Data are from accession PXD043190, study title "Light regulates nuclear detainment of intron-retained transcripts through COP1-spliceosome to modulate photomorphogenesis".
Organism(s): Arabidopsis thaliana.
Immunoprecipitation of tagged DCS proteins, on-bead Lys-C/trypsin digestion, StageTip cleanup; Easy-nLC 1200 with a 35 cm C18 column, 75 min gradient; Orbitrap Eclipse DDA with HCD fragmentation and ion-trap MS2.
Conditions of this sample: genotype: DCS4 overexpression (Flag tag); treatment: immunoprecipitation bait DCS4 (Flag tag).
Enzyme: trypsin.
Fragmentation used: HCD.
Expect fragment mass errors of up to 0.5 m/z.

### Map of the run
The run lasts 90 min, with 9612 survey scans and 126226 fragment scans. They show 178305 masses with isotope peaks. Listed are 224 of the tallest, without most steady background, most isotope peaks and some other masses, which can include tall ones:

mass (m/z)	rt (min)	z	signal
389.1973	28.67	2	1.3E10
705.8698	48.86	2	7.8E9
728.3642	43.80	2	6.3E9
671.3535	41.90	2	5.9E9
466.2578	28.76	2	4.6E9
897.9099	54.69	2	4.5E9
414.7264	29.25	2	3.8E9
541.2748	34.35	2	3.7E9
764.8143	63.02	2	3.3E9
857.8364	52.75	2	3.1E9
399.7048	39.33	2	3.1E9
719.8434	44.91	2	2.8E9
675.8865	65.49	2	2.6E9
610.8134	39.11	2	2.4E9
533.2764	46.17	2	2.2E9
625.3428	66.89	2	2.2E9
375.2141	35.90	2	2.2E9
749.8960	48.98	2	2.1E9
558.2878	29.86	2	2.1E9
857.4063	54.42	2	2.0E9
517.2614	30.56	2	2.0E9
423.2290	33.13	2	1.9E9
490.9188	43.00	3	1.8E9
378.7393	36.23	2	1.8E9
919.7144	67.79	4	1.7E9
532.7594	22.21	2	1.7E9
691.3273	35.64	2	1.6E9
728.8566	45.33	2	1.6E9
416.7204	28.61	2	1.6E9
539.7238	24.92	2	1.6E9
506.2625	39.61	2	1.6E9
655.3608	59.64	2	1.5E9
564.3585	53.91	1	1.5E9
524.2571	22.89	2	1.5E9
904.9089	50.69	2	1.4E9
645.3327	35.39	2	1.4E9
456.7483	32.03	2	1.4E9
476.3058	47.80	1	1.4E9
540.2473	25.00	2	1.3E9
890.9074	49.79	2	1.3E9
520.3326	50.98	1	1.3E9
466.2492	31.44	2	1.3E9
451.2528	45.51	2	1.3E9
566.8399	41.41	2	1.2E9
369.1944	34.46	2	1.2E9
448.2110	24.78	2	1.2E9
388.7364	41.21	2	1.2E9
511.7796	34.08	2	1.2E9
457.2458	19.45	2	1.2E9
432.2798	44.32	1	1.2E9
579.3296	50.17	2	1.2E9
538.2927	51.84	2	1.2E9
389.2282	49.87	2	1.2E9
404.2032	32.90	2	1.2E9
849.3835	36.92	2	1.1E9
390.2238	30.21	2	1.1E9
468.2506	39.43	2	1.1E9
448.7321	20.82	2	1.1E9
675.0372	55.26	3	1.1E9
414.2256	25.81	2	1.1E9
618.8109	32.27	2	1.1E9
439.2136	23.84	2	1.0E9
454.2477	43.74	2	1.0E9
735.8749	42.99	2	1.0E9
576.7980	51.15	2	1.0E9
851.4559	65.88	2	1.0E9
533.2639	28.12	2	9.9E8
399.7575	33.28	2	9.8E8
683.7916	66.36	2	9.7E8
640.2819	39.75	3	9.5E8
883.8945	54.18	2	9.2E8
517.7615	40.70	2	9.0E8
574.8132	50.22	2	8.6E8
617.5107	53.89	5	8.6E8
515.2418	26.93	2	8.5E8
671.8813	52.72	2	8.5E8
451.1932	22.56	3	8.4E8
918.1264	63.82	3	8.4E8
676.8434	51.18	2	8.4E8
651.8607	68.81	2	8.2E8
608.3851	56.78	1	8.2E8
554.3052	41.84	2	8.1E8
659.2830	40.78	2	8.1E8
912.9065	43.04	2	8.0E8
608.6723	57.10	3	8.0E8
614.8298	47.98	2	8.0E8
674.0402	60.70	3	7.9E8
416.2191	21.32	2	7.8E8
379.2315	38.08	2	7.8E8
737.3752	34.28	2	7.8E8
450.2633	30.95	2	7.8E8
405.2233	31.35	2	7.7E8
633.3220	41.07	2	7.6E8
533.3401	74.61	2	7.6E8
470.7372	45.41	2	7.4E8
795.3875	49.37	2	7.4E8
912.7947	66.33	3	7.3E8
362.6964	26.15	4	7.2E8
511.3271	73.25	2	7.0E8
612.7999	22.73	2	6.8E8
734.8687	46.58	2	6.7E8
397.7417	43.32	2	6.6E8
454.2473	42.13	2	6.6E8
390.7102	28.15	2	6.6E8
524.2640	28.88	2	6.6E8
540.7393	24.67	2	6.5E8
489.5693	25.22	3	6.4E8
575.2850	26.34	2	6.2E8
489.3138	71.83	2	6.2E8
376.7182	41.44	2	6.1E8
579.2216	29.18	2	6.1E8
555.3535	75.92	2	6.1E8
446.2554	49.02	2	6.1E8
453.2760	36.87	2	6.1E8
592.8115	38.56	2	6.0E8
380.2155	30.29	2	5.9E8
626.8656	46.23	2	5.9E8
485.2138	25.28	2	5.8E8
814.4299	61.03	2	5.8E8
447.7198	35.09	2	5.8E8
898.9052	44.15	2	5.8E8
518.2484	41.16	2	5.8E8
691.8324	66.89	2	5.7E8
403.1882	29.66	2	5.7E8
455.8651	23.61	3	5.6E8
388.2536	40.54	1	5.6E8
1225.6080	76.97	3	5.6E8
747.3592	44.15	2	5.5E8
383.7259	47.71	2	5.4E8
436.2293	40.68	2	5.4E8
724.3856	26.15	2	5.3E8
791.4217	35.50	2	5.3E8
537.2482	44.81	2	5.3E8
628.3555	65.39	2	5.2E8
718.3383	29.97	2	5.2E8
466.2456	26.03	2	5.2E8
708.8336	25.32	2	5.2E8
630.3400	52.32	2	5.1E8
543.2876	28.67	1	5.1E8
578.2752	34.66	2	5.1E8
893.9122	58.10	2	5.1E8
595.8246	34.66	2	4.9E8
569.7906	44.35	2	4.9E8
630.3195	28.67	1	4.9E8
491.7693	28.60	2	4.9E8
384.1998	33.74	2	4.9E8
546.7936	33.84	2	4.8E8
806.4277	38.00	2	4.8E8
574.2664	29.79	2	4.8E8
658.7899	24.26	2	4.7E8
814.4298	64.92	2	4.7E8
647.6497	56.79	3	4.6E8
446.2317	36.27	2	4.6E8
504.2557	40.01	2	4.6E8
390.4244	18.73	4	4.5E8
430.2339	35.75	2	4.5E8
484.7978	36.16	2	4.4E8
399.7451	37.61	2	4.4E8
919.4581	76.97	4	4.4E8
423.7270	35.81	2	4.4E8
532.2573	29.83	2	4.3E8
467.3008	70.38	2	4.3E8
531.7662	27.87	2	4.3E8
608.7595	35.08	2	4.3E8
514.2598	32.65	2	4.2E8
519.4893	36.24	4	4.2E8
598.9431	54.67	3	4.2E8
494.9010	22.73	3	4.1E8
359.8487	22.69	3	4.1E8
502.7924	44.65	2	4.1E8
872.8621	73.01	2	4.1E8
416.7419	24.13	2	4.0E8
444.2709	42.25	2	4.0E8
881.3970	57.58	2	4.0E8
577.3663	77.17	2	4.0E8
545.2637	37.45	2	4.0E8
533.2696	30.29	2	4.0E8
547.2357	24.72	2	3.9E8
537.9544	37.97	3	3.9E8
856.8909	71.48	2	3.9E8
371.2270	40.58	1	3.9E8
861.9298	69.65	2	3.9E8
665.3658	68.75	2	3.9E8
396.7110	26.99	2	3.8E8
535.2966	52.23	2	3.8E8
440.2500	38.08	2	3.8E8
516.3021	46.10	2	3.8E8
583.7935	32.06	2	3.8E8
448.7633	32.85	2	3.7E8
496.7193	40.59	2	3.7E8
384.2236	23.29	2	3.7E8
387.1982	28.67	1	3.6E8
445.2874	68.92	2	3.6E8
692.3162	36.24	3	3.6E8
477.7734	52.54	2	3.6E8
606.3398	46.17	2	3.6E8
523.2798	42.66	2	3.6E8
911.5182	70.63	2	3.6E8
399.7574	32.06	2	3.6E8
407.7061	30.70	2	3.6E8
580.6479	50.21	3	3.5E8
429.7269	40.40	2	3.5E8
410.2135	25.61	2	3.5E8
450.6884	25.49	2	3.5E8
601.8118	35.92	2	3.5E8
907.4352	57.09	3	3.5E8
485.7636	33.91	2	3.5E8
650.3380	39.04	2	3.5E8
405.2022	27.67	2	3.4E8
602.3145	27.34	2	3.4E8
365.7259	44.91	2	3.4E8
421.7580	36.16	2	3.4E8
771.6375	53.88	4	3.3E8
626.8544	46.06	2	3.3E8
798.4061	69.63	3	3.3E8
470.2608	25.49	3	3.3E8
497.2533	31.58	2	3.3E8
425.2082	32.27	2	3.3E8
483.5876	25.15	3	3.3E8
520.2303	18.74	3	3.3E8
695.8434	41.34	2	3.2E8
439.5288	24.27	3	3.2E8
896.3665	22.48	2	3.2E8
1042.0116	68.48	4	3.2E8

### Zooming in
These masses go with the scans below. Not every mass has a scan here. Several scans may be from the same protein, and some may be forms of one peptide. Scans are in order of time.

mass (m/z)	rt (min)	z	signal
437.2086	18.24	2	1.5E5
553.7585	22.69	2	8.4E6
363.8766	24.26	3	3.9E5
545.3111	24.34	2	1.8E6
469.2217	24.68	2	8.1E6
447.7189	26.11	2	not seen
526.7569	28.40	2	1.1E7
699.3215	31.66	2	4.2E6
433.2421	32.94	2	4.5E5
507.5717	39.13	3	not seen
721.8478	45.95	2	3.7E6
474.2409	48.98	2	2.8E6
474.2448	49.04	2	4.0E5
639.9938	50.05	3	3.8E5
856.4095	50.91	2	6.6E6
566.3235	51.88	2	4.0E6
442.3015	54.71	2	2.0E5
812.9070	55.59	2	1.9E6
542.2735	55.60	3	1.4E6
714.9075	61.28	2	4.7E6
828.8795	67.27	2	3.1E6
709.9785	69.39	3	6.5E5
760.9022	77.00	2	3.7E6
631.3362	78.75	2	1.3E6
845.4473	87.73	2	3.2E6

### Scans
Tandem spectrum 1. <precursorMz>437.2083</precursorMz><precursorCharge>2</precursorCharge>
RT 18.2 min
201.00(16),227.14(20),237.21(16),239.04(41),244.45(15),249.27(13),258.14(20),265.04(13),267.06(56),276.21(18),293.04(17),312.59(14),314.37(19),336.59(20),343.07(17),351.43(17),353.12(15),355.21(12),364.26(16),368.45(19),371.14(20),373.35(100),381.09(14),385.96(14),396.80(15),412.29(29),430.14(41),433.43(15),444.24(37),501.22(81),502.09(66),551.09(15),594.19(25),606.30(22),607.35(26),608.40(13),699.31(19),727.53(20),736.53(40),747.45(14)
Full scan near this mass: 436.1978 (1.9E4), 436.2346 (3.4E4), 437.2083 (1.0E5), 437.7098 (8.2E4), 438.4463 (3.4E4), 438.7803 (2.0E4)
Identified fragments: 276.21 (y2 +EK) | 373.35 (y3 +P) | 444.24 (y4 +A) | 607.35 (y5 +Y) | 736.53 (y6 +E) | 267.06 (b2 +HE) | 430.14 (b3 +Y) | 501.22 (b4 +A) | 727.53 (b6 +PE) | 258.14 (y2-18) | 249.27 (b2-18) | 412.29 (b3-18) | 239.04 (a2) | 608.40 (y5 M+1)
Leading candidate: HEYAPEK (prob. 0.99)

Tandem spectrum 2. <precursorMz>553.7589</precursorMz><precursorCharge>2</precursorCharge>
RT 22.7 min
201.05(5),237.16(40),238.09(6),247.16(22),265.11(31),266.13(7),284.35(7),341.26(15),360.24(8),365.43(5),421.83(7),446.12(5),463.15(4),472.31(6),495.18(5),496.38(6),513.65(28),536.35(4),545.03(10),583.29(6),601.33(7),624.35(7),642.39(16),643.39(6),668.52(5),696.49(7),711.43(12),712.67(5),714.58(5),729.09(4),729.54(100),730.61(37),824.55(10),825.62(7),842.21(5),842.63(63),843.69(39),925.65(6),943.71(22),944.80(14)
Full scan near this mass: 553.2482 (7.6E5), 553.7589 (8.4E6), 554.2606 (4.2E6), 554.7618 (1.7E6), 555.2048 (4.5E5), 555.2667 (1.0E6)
Identified fragments: 284.35 (y2 +HK) | 341.26 (y3 +G) | 513.65 (y5 +GD) | 642.39 (y6 +E) | 729.54 (y7 +S) | 365.43 (y7^2+) | 842.63 (y8 +I) | 421.83 (y8^2+) | 943.71 (y9 +T) | 265.11 (b2 +YT) | 496.38 (y5-17) | 624.35 (y6-18) | 711.43 (y7-18) | 824.55 (y8-18) | 925.65 (y9-18) | 247.16 (b2-18) | 360.24 (b3-18) | 237.16 (a2) | 545.03 (p-18^2+) | 643.39 (y6 M+1) | 730.61 (y7 M+1) | 843.69 (y8 M+1) | 944.80 (y9 M+1)
Leading candidate: YTISEGDGHK (prob. 0.99)

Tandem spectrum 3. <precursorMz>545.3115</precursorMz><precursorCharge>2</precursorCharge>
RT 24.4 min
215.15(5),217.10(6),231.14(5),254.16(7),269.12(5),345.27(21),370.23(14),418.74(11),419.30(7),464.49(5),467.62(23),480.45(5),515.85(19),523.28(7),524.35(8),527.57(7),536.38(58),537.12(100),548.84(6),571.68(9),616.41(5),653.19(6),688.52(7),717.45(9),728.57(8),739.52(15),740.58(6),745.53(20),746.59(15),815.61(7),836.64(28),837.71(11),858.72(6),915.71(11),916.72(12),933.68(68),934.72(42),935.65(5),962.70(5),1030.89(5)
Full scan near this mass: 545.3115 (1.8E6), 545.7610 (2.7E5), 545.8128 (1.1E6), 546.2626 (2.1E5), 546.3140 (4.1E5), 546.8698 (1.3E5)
Identified fragments: 345.27 (y3 +IGR) | 739.52 (y7) | 370.23 (y7^2+) | 836.64 (y8 +P) | 418.74 (y8^2+) | 933.68 (y9 +P) | 467.62 (y9^2+) | 254.16 (b2 +RP) | 616.41 (b6) | 745.53 (b7 +E) | 858.72 (b8 +I) | 915.71 (b9 +G) | 215.15 (y2-17) | 728.57 (b7-17) | 536.38 (p-18^2+) | 740.58 (y7 M+1) | 837.71 (y8 M+1) | 934.72 (y9 M+1)
Leading candidate: RPPPPAEIGR (prob. 0.99)

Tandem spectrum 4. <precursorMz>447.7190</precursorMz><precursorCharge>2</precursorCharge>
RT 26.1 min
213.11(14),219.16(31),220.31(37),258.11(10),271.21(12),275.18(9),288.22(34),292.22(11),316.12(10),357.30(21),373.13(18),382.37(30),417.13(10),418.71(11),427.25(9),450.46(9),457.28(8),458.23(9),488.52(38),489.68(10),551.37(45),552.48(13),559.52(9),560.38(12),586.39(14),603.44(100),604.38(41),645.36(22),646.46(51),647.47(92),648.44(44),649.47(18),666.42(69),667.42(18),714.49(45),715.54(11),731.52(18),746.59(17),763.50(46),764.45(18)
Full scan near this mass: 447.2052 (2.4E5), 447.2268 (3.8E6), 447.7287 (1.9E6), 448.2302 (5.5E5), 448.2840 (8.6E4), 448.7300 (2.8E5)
Identified fragments: nothing assigned
Leading candidate: none found

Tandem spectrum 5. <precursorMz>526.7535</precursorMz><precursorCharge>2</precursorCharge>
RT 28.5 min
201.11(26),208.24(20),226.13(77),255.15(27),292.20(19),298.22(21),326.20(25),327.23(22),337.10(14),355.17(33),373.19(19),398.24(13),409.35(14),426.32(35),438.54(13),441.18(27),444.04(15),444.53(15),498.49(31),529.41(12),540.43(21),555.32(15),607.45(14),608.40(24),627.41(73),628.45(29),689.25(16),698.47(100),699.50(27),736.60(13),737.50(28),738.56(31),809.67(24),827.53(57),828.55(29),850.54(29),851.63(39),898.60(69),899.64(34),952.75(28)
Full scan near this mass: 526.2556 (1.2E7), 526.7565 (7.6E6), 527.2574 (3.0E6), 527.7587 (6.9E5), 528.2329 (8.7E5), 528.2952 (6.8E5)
Identified fragments: 255.15 (y2 +VH) | 326.20 (y3 +A) | 441.18 (y4 +D) | 540.43 (y5 +V) | 627.41 (y6 +S) | 698.47 (y7 +A) | 827.53 (y8 +E) | 898.60 (y9 +A) | 498.49 (y10^2+ +P) | 226.13 (b3 +GPA) | 355.17 (b4 +E) | 426.32 (b5 +A) | 208.24 (b3-18) | 337.10 (b4-18) | 628.45 (y6 M+1) | 699.50 (y7 M+1) | 828.55 (y8 M+1) | 899.64 (y9 M+1)
Leading candidate: GPAEASVDAVH (prob. 0.99)

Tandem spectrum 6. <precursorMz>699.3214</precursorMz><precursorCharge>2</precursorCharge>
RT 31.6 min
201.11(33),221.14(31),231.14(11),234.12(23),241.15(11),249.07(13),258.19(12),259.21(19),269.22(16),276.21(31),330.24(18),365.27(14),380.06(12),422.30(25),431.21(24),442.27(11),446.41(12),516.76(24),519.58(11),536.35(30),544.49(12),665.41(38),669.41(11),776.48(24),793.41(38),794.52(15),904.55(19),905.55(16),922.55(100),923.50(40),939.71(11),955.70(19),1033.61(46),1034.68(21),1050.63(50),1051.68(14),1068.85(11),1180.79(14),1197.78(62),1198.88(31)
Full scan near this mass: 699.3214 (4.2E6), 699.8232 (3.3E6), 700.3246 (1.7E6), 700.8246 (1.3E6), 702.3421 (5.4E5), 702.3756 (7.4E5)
Identified fragments: 234.12 (y2 +SK) | 365.27 (y3 +M) | 422.30 (y4 +G) | 536.35 (y5 +N) | 665.41 (y6 +E) | 793.41 (y7 +Q) | 922.55 (y8 +E) | 1050.63 (y9 +Q) | 1197.78 (y10 +F) | 201.11 (b2 +VT) | 1033.61 (b9) | 776.48 (y7-17) | 904.55 (y8-18) | 330.24 (b3-18) | 794.52 (y7 M+1) | 923.50 (y8 M+1) | 1034.68 (b9 M+1) | 1051.68 (y9 M+1) | 1198.88 (y10 M+1)
Leading candidate: VTFQEQENGMSK (prob. 0.99)

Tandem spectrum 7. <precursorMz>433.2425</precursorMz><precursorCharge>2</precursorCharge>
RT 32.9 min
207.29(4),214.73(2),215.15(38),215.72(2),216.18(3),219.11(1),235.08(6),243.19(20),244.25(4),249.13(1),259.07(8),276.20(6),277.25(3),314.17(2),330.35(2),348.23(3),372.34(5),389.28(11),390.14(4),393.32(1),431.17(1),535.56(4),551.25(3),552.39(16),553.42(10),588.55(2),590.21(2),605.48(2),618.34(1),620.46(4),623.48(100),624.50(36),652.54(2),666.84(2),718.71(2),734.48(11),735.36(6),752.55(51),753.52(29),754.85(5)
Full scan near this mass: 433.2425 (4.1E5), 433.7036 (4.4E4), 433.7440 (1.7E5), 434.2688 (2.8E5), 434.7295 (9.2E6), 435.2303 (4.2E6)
Identified fragments: 276.20 (y2 +TR) | 389.28 (y3 +I) | 552.39 (y4 +Y) | 623.48 (y5 +A) | 752.55 (y6 +E) | 243.19 (b2 +IE) | 314.17 (b3 +A) | 372.34 (y3-17) | 734.48 (y6-18) | 215.15 (a2) | 390.14 (y3 M+1) | 624.50 (y5 M+1) | 753.52 (y6 M+1)
Leading candidate: IEAYITR (prob. 0.99)

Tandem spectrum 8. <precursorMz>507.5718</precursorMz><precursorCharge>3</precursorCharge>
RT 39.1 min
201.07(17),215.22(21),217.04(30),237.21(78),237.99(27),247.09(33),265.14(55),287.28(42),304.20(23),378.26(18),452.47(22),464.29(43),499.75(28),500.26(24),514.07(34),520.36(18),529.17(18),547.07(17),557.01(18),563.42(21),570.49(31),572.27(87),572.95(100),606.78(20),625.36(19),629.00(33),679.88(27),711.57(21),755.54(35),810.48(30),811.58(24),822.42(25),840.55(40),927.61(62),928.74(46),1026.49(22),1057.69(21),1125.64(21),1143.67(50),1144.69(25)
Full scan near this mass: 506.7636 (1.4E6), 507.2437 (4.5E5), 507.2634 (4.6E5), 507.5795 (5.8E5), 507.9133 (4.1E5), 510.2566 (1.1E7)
Relative to scan 2, the neutral mass is about 414.19 Da heavier. Shared peaks include scan 2's b2. Shifted by that mass, divided by the ion's charge: that scan's y3 to 755.54 (y6 here), y5 to 927.61 (y8 here), y7 to 1143.67 (y10 here), y7^2+ to 572.27 (y10^2+ here), y8^2+ to 629.00 (y11^2+ here).
Identified fragments: 304.20 (y2 +WV) | 755.54 (y6) | 927.61 (y8 +GD) | 464.29 (y8^2+) | 529.17 (y9^2+ +E) | 1143.67 (y10 +S) | 572.27 (y10^2+) | 629.00 (y11^2+ +I) | 265.14 (b2 +YT) | 1125.64 (y10-18) | 563.42 (y10-18^2+) | 237.21 (a2) | 378.26 (b3 or y6^2+) | 928.74 (y8 M+1) | 1144.69 (y10 M+1)
Leading candidate: YTISEGDGHKEWV (prob. 0.99)

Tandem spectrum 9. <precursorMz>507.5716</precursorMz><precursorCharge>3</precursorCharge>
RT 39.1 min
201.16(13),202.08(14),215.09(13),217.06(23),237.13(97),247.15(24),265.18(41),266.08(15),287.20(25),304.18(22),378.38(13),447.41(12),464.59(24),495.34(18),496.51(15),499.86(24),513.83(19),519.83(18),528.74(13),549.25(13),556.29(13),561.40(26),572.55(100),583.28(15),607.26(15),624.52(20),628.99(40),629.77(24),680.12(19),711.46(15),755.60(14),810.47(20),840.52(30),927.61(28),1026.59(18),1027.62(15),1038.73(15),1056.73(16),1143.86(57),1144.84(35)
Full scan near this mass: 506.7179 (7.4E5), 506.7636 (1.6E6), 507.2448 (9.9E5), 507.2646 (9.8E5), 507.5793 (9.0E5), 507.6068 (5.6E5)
The same precursor as scan 8 and at about the same time. The peaks in common include scan 8's y2, y6, y8, y8^2+, y9^2+, y10, y10^2+ and y11^2+.
Identified fragments: 304.18 (y2 +WV) | 561.40 (y4 +KE) | 755.60 (y6 +GH) | 927.61 (y8 +GD) | 464.59 (y8^2+) | 1056.73 (y9 +E) | 528.74 (y9^2+) | 1143.86 (y10 +S) | 572.55 (y10^2+) | 628.99 (y11^2+ +I) | 265.18 (b2 +YT) | 237.13 (a2) | 378.38 (b3 or y6^2+) | 447.41 (b4-18 or y12-18^3+) | 1144.84 (y10 M+1)
Leading candidate: YTISEGDGHKEWV (prob. 0.99)

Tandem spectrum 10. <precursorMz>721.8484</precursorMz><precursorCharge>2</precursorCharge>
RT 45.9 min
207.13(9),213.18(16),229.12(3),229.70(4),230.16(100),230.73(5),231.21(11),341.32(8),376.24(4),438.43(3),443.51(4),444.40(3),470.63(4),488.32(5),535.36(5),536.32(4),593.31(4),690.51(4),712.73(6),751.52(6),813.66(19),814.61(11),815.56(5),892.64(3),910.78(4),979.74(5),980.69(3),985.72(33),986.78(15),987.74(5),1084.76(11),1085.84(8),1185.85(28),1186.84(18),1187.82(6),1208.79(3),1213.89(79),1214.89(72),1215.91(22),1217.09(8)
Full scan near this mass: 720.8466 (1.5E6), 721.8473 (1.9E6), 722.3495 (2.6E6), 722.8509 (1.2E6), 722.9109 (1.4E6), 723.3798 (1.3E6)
Identified fragments: 230.16 (y2 +PN) | 1208.79 (y11) | 488.32 (b4) | 813.66 (b7 +PLD) | 985.72 (b9 +GD) | 1084.76 (b10 +V) | 1213.89 (b11 +E) | 213.18 (y2-17) | 341.32 (y3-18) | 470.63 (b4-18) | 207.13 (a2) | 1185.85 (a11) | 814.61 (b7 M+1) | 986.78 (b9 M+1) | 1085.84 (b10 M+1) | 1214.89 (b11 M+1)
Leading candidate: SFPRPLDGDVEPN (prob. 0.99)

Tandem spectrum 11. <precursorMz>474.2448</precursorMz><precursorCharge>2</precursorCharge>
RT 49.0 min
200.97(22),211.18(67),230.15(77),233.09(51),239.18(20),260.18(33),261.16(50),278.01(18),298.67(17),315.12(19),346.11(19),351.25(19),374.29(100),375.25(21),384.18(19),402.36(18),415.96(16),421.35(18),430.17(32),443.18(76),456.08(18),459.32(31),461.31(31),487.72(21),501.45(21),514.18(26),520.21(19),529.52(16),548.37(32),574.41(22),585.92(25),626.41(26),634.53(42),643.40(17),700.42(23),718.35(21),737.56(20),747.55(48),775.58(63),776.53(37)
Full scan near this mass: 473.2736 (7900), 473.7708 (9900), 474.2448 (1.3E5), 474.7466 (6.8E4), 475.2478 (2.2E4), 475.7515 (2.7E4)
Identified fragments: 230.15 (y3 +GPG) | 461.31 (y6 +SSG) | 737.56 (y8 +YL) | 211.18 (b2 +LP) | 718.35 (b7) | 775.58 (b8 +G) | 643.40 (b6-18) | 700.42 (b7-18) | 374.29 (y5 or b3) | 574.41 (y7 or b5) | 776.53 (b8 M+1)
Leading candidate: LPYLSSGGPG (prob. 0.99)

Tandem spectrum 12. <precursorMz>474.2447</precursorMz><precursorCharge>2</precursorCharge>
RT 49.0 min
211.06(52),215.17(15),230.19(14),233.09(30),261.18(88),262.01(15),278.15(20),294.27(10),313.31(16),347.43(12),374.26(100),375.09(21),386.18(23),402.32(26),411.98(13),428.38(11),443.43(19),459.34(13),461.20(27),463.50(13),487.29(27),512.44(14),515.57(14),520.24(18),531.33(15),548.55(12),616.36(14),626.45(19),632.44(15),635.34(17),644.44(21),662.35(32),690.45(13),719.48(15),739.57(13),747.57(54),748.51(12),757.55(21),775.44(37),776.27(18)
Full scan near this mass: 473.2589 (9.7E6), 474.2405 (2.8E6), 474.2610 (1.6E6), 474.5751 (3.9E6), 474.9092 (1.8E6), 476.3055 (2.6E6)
The same precursor as scan 11 and at about the same time. Shared peaks include scan 11's b2, b8, y3 and y6.
Identified fragments: 230.19 (y3 +GPG) | 461.20 (y6 +SSG) | 211.06 (b2 +LP) | 487.29 (b4 +YL) | 775.44 (b8) | 459.34 (a4) | 690.45 (a7) | 374.26 (b3 or y5) | 776.27 (b8 M+1)
Leading candidate: LPYLSSGGPG (prob. 0.98)

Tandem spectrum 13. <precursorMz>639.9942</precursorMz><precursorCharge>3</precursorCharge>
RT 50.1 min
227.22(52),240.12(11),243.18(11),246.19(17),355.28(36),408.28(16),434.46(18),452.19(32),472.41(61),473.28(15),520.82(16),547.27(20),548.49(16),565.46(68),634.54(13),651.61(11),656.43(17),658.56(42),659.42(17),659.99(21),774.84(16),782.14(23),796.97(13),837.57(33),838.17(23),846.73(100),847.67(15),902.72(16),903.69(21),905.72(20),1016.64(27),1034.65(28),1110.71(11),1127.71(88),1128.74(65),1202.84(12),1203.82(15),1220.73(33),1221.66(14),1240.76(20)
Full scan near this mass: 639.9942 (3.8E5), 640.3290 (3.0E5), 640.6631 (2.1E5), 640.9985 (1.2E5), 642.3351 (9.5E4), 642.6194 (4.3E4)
Identified fragments: 246.19 (y2 +KV) | 472.41 (y4 +PE) | 658.56 (y5 +W) | 902.72 (y7 +ED) | 452.19 (y7^2+) | 1127.71 (y9 +PQ) | 1240.76 (y10 +L) | 782.14 (y14^2+) | 846.73 (y15^2+ +E) | 227.22 (b2 +LI) | 1016.64 (b10) | 473.28 (y4 M+1) | 659.42 (y5 M+1) | 1128.74 (y9 M+1)
Leading candidate: LIEGAGHLPQEDWPEKV (prob. 0.99)

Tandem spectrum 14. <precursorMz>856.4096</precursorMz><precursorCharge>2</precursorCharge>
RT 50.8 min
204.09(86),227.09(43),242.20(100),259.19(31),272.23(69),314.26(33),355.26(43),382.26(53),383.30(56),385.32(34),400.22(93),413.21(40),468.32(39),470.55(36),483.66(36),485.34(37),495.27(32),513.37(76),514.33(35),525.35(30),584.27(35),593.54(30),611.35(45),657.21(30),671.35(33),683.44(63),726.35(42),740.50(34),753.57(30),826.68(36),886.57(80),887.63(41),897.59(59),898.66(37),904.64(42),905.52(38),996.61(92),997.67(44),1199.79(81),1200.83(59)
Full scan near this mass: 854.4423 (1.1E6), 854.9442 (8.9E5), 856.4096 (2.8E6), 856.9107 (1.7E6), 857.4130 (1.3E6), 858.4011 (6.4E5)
Identified fragments: 204.09 (y2 +GQ) | 886.57 (y9) | 1199.79 (y12 +PES) | 272.23 (b3 +SAI) | 400.22 (b4 +Q) | 513.37 (b5 +L) | 826.68 (b8 +PES) | 382.26 (b4-18) | 383.30 (b4-17) | 495.27 (b5-18) | 593.54 (b6-17) | 514.33 (b5 M+1) | 887.63 (y9 M+1) | 1200.83 (y12 M+1)
Leading candidate: SAIQLPESPAEDGNVGQ (prob. 0.90)

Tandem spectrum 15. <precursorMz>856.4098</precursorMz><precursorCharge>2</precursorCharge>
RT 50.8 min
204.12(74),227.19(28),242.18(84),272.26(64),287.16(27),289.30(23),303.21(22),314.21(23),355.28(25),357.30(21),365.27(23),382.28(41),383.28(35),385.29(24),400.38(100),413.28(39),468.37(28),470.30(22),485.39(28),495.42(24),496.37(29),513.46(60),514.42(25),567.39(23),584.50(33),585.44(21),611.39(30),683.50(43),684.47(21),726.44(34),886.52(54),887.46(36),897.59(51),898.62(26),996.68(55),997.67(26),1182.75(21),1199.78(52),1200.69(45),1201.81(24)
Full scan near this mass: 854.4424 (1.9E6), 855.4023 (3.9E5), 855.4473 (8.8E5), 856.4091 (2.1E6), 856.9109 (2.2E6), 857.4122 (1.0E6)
The same precursor as scan 14 and at about the same time. Recurring here: scan 14's b3, b4, b5, y2, y9 and y12.
Identified fragments: 204.12 (y2 +GQ) | 303.21 (y3 +V) | 886.52 (y9) | 1199.78 (y12 +PES) | 272.26 (b3 +SAI) | 400.38 (b4 +Q) | 513.46 (b5 +L) | 382.28 (b4-18) | 495.42 (b5-18) | 496.37 (b5-17) | 485.39 (a5) | 514.42 (b5 M+1) | 887.46 (y9 M+1) | 1200.69 (y12 M+1)
Leading candidate: SAIQLPESPAEDGNVGQ (prob. 0.90)

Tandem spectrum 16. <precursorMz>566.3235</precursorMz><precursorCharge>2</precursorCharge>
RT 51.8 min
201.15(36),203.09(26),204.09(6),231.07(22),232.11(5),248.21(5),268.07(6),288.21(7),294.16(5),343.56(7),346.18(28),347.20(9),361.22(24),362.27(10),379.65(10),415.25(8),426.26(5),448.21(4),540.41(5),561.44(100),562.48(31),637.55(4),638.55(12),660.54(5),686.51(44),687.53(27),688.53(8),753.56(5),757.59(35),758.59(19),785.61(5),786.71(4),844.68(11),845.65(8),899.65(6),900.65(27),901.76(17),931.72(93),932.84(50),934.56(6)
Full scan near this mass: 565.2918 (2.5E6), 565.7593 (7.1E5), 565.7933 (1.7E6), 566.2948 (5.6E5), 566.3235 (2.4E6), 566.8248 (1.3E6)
Identified fragments: 294.16 (y2 +FK) | 561.44 (y5 +PGL) | 660.54 (y6 +V) | 757.59 (y7 +P) | 379.65 (y7^2+) | 844.68 (y8 +S) | 931.72 (y9 +S) | 201.15 (b2 +TV) | 288.21 (b3 +S) | 562.48 (y5 M+1) | 758.59 (y7 M+1) | 845.65 (y8 M+1) | 932.84 (y9 M+1)
Leading candidate: TVSSPVPGLFK (prob. 0.99)

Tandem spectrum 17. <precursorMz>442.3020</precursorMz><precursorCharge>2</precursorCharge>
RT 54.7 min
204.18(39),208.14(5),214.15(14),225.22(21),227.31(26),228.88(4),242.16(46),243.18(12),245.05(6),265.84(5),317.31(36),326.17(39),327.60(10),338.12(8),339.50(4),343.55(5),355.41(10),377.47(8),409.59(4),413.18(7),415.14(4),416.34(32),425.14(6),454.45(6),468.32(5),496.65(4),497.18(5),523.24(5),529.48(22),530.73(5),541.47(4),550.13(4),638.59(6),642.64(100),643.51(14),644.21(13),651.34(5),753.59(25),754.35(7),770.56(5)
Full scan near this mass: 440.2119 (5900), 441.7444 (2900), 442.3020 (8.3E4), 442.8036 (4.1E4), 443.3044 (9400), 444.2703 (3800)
Identified fragments: 204.18 (y2 +GK) | 317.31 (y3 +L) | 416.34 (y4 +V) | 529.48 (y5 +I) | 642.64 (y6 +L) | 770.56 (y7 +Q) | 242.16 (b2 +LQ) | 355.41 (b3 +L) | 468.32 (b4 +I) | 753.59 (y7-17) | 225.22 (b2-17) | 214.15 (a2) | 643.51 (y6 M+1)
Leading candidate: LQLIVLGK (prob. 0.99)

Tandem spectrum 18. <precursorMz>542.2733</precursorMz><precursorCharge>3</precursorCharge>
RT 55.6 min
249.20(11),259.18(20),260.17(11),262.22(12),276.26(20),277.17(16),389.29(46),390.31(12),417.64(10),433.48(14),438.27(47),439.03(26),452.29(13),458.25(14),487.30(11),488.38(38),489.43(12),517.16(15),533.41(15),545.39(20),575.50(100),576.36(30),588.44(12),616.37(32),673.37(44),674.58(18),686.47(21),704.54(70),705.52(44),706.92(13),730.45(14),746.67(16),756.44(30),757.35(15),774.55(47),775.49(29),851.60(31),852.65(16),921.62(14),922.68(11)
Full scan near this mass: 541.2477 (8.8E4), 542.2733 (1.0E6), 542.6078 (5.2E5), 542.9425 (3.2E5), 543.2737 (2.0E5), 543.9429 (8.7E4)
Identified fragments: 276.26 (y2 +TR) | 389.29 (y3 +I) | 488.38 (y4 +V) | 575.50 (y5 +S) | 704.54 (y6 +E) | 851.60 (y7 +F) | 545.39 (b4) | 616.37 (b5 +A) | 673.37 (b6 +G) | 774.55 (b7 +T) | 921.62 (b8 +F) | 686.47 (y6-18) | 756.44 (b7-18) | 452.29 (b8-18^2+) | 588.44 (a5) | 390.31 (y3 M+1) | 489.43 (y4 M+1) | 576.36 (y5 M+1) | 757.35 (b7-18 M+1) | 775.49 (b7 M+1) | 852.65 (y7 M+1)
Leading candidate: RDSWAGTFESVITR (prob. 0.99)

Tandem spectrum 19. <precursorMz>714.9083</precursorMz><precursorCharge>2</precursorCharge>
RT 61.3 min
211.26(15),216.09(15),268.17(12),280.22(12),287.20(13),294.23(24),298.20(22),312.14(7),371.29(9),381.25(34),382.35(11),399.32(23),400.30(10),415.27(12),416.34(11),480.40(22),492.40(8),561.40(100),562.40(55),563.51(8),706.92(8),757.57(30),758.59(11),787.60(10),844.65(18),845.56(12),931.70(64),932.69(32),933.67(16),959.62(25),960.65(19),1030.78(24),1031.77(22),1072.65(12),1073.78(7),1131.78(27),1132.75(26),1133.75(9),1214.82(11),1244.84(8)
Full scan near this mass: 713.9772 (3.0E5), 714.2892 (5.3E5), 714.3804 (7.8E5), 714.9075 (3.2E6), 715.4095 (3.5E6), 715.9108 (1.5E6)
Compared with scan 16, the neutral mass is about 297.17 Da heavier. The peaks in common include scan 16's y2, y5, y7, y8 and y9.
Identified fragments: 294.23 (y2 +FK) | 561.40 (y5 +PGL) | 757.57 (y7 +PV) | 844.65 (y8 +S) | 931.70 (y9 +S) | 1030.78 (y10 +V) | 1131.78 (y11 +T) | 1244.84 (y12 +L) | 298.20 (b3 +SPL) | 399.32 (b4 +T) | 280.22 (b3-18) | 381.25 (b4-18) | 480.40 (b5-18) | 371.29 (a4) | 382.35 (b4-18 M+1) | 758.59 (y7 M+1) | 845.56 (y8 M+1) | 932.69 (y9 M+1)
Leading candidate: SPLTVSSPVPGLFK (prob. 0.99)

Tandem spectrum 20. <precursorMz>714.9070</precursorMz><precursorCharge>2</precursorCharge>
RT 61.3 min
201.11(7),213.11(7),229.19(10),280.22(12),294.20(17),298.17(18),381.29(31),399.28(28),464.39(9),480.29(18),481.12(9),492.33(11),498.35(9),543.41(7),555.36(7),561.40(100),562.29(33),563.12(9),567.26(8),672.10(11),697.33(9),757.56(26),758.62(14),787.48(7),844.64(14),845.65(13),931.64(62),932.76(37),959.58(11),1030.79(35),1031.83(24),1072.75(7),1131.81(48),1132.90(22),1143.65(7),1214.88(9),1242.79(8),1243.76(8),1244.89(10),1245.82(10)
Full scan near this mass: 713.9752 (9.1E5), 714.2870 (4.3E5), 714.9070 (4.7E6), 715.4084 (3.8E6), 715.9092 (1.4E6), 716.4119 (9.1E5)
Same precursor as scan 19 and at about the same time. Recurring here: scan 19's y2, y5, y7, y8, y9, y10, y11 and y12.
Identified fragments: 294.20 (y2 +FK) | 464.39 (y4 +GL) | 561.40 (y5 +P) | 757.56 (y7 +PV) | 844.64 (y8 +S) | 931.64 (y9 +S) | 1030.79 (y10 +V) | 1131.81 (y11 +T) | 1244.89 (y12 +L) | 298.17 (b3 +SPL) | 399.28 (b4 +T) | 498.35 (b5 +V) | 543.41 (y5-18) | 280.22 (b3-18) | 381.29 (b4-18) | 480.29 (b5-18) | 567.26 (b6-18) | 562.29 (y5 M+1) | 758.62 (y7 M+1) | 932.76 (y9 M+1) | 1031.83 (y10 M+1) | 1132.90 (y11 M+1)
Leading candidate: SPLTVSSPVPGLFK (prob. 0.99)

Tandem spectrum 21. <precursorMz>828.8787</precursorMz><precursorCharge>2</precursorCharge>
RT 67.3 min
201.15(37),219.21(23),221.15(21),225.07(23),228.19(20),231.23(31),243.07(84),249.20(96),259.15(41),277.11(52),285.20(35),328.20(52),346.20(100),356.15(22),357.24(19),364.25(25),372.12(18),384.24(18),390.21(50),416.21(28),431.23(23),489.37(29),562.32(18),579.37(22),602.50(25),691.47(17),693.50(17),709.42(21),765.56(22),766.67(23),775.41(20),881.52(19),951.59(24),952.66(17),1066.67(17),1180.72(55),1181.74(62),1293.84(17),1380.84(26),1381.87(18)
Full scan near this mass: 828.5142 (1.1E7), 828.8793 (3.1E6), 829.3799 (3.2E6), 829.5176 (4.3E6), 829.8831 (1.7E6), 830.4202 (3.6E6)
Identified fragments: 243.07 (y2 +HS) | 390.21 (y3 +F) | 489.37 (y4 +V) | 602.50 (y5 +I) | 765.56 (y6 +Y) | 951.59 (y8 +AD) | 1066.67 (y9 +D) | 1180.72 (y10 +N) | 1293.84 (y11 +I) | 1380.84 (y12 +S) | 277.11 (b2 +EF) | 364.25 (b3 +S) | 225.07 (y2-18) | 259.15 (b2-18) | 346.20 (b3-18) | 249.20 (a2) | 952.66 (y8 M+1) | 1381.87 (y12 M+1)
Leading candidate: EFSINDADYIVFHS (prob. 0.99)

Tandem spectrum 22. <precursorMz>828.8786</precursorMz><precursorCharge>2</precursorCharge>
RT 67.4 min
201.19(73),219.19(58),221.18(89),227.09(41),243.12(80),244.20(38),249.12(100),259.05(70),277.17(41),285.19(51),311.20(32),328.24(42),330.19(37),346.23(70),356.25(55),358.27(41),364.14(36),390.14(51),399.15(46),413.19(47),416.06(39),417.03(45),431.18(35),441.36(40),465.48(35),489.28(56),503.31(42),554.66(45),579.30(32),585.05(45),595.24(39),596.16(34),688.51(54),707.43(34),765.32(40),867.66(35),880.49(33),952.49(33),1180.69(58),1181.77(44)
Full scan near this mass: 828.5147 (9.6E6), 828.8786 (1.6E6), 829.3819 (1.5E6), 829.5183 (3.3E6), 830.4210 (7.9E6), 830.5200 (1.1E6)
Same precursor as scan 21 and at about the same time. Shared peaks include that scan's b2, b3, y2, y3, y4, y6 and y10.
Identified fragments: 243.12 (y2 +HS) | 390.14 (y3 +F) | 489.28 (y4 +V) | 765.32 (y6 +YI) | 880.49 (y7 +D) | 1180.69 (y10 +NDA) | 277.17 (b2 +EF) | 364.14 (b3 +S) | 249.12 (a2) | 1181.77 (y10 M+1)
Leading candidate: EFSINDADYIVFHS (prob. 0.99)

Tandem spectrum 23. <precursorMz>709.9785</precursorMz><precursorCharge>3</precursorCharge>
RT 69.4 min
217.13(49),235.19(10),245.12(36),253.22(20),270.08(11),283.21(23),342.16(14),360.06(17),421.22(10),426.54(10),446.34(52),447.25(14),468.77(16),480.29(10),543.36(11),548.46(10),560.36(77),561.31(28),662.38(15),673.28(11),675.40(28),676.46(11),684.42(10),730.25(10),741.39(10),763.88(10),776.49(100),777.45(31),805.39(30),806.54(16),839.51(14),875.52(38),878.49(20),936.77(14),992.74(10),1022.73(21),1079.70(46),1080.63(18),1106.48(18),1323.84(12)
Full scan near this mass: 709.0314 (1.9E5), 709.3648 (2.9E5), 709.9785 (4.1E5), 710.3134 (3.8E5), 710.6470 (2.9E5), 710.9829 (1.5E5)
Identified fragments: 446.34 (y4) | 560.36 (y5 +N) | 675.40 (y6 +D) | 776.49 (y7 +T) | 875.52 (y8 +V) | 1079.70 (y10 +GF) | 1323.84 (y12 +PF) | 662.38 (y12^2+) | 245.12 (b2 +DE) | 360.06 (b3 +D) | 805.39 (b7) | 1106.48 (b10 +PFG) | 543.36 (y5-17) | 342.16 (b3-18) | 673.28 (b6-18) | 217.13 (a2) | 447.25 (y4 M+1) | 561.31 (y5 M+1) | 676.46 (y6 M+1) | 777.45 (y7 M+1) | 806.54 (b7 M+1) | 1080.63 (y10 M+1)
Leading candidate: DEDPSFNPFGFVTDNPSSR (prob. 0.99)

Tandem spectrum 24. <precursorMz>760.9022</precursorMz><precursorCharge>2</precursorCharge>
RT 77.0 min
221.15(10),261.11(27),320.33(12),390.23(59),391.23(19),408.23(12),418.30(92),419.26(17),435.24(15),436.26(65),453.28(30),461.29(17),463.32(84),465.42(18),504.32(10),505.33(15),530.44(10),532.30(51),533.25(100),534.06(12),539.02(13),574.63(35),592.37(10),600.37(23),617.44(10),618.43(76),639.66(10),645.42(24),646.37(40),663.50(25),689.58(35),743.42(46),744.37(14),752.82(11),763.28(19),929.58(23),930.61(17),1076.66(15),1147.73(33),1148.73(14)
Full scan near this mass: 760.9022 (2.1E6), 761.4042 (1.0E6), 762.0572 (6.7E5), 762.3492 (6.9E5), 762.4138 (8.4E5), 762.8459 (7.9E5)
Identified fragments: nothing assigned
Leading candidate: none found

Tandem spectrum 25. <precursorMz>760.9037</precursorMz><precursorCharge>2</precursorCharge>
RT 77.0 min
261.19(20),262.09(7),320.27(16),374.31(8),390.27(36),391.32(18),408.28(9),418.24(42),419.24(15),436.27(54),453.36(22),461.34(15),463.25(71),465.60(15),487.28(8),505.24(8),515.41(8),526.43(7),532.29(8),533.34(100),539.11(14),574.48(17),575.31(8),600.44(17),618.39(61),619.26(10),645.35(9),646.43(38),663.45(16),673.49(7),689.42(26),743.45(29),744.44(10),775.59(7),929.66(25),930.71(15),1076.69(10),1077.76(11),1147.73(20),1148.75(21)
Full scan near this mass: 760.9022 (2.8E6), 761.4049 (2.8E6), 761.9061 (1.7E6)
Identified fragments: 261.19 (y2 +LE) | 487.28 (b4) | 574.48 (b5 +S) | 775.59 (b8 +SGG) | 929.66 (b10 +PG) | 1076.69 (b11 +F) | 1147.73 (y12 or b12) | 575.31 (b5 M+1) | 930.71 (b10 M+1)
Leading candidate: LPYLSSGGPGFALLE (prob. 0.55)

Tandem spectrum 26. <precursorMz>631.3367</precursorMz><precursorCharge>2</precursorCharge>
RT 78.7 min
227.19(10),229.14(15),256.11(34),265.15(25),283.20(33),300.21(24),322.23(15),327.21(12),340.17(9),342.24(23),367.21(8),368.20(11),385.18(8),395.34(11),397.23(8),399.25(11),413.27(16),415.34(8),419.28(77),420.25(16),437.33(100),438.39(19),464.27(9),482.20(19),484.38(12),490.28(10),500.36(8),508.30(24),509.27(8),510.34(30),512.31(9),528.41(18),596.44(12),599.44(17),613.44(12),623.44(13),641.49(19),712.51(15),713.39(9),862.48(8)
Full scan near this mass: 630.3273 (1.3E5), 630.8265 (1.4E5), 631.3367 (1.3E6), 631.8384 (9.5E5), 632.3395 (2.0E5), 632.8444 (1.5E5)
Identified fragments: 283.20 (y2 +TY) | 340.17 (y3 +G) | 437.33 (y4 +P) | 508.30 (y5 +A) | 300.21 (b3 +EGI) | 413.27 (b4 +I) | 528.41 (b5 +D) | 641.49 (b6 +L) | 265.15 (y2-18) | 322.23 (y3-18) | 419.28 (y4-18) | 490.28 (y5-18) | 395.34 (b4-18) | 510.34 (b5-18) | 623.44 (b6-18) | 500.36 (a5) | 613.44 (a6) | 420.25 (y4-18 M+1) | 438.39 (y4 M+1) | 509.27 (y5 M+1)
Leading candidate: EGIIDLLAPGTY (prob. 0.99)

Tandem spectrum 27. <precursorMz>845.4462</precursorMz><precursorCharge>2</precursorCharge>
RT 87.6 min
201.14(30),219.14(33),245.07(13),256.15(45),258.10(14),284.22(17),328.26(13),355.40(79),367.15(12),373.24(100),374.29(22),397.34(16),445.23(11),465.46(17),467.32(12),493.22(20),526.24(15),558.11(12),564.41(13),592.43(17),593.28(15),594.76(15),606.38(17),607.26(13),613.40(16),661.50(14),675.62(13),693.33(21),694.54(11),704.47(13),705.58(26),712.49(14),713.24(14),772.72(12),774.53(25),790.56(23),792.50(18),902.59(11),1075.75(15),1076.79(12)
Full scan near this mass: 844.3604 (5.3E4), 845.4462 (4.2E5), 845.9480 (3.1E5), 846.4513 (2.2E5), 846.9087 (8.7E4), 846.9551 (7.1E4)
Identified fragments: 219.14 (y2 +TV) | 373.24 (y4 +PG) | 445.23 (b4) | 592.43 (b5 +F) | 705.58 (b6 +I) | 792.50 (b7 +S) | 1075.75 (b9 +PW) | 201.14 (y2-18) | 774.53 (b7-18) | 564.41 (a5) | 374.29 (y4 M+1) | 1076.79 (b9 M+1)
Leading candidate: VPTFFISPWIEPGTV (prob. 0.99)

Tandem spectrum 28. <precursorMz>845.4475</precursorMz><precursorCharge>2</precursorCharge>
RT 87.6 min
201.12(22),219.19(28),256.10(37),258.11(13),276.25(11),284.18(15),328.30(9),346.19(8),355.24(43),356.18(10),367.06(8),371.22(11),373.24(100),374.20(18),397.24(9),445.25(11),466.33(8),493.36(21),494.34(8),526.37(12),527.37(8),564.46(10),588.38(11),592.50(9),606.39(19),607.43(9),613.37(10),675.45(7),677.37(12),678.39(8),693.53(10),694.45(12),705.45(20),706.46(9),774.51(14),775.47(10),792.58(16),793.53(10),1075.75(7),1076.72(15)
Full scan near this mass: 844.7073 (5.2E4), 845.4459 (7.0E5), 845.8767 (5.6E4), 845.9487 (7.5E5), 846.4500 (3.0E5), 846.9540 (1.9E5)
Same precursor as scan 27 and at about the same time. The peaks in common include scan 27's b4, b5, b6, b7, b9, y2 and y4.
Identified fragments: 219.19 (y2 +TV) | 276.25 (y3 +G) | 373.24 (y4 +P) | 445.25 (b4) | 592.50 (b5 +F) | 705.45 (b6 +I) | 792.58 (b7 +S) | 1075.75 (b9 +PW) | 201.12 (y2-18) | 258.11 (y3-18) | 355.24 (y4-18) | 774.51 (b7-18) | 564.46 (a5) | 677.37 (a6) | 356.18 (y4-18 M+1) | 374.20 (y4 M+1) | 706.46 (b6 M+1) | 793.53 (b7 M+1)
Leading candidate: VPTFFISPWIEPGTV (prob. 0.99)

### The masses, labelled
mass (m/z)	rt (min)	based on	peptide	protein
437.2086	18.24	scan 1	HEYAPEK	HMGS
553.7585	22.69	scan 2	YTISEGDGHK	RACK1C
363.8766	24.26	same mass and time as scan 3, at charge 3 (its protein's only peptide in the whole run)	RPPPPAEIGR	ABCG12 (rests on one peptide)
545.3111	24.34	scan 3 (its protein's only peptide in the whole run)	RPPPPAEIGR	ABCG12 (rests on one peptide)
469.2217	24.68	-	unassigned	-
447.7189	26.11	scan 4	unassigned	-
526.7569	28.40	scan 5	GPAEASVDAVH	DRP1E
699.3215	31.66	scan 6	VTFQEQENGMSK	SEC24A
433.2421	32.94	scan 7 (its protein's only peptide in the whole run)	IEAYITR	FRO4 (or a close relative) (rests on one peptide)
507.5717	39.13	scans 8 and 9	YTISEGDGHKEWV	RACK1C
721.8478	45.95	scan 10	SFPRPLDGDVEPN	SEC24A
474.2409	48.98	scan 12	LPYLSSGGPG	hypothetical protein (A0A178W824)
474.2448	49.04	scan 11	LPYLSSGGPG	hypothetical protein (A0A178W824)
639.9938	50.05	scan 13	LIEGAGHLPQEDWPEKV	hypothetical protein (A0A178W824)
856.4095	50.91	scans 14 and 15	SAIQLPESPAEDGNVGQ	hypothetical protein (A0A178W824)
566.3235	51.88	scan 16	TVSSPVPGLFK	hypothetical protein (A0A178W824)
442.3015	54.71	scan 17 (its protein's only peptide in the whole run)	LQLIVLGK	AAC3 (rests on one peptide)
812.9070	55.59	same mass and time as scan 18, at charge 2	RDSWAGTFESVITR	NPC4 (or a close relative)
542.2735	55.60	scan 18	RDSWAGTFESVITR	NPC4 (or a close relative)
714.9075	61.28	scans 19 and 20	SPLTVSSPVPGLFK	hypothetical protein (A0A178W824)
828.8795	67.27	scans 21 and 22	EFSINDADYIVFHS	HMGS
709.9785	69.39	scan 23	DEDPSFNPFGFVTDNPSSR	hypothetical protein (A0A178W824)
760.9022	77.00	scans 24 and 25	LPYLSSGGPGFALLE (uncertain)	hypothetical protein (A0A178W824), if the peptide is right
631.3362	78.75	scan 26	EGIIDLLAPGTY	HMGS
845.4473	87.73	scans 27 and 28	VPTFFISPWIEPGTV	NPC4 (or a close relative)

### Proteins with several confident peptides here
- Scans 1, 21, 22 and 26: 3 peptides of Hydroxymethylglutaryl-CoA synthase (HMGS, P54873). These scans cover residues 235-248, 396-402 and 424-435 of its 461 residues.
- Scans 2, 8 and 9: 2 peptides of Small ribosomal subunit protein RACK1x (RACK1C, Q9LV28). These scans cover residues 140-152 of its 326 residues.
- Scans 6 and 10: 2 peptides of Protein transport protein SEC24 A (SEC24A, Q9SFU0). These scans cover residues 294-306 and 963-974 of its 1038 residues.
- Scans 11, 12, 13, 14, 15, 16, 19, 20 and 23: 6 peptides of hypothetical protein (At1g52510, A0A178W824). These scans cover residues 55-90, 231-244, 284-293 and 356-372 of its 380 residues. Scan 25 may belong here too.
- Scans 18, 27 and 28: 2 peptides of Non-specific phospholipase C4 (NPC4, Q9SRQ7). These scans cover residues 338-352 and 387-400 of its 538 residues. Each could also come from a close relative.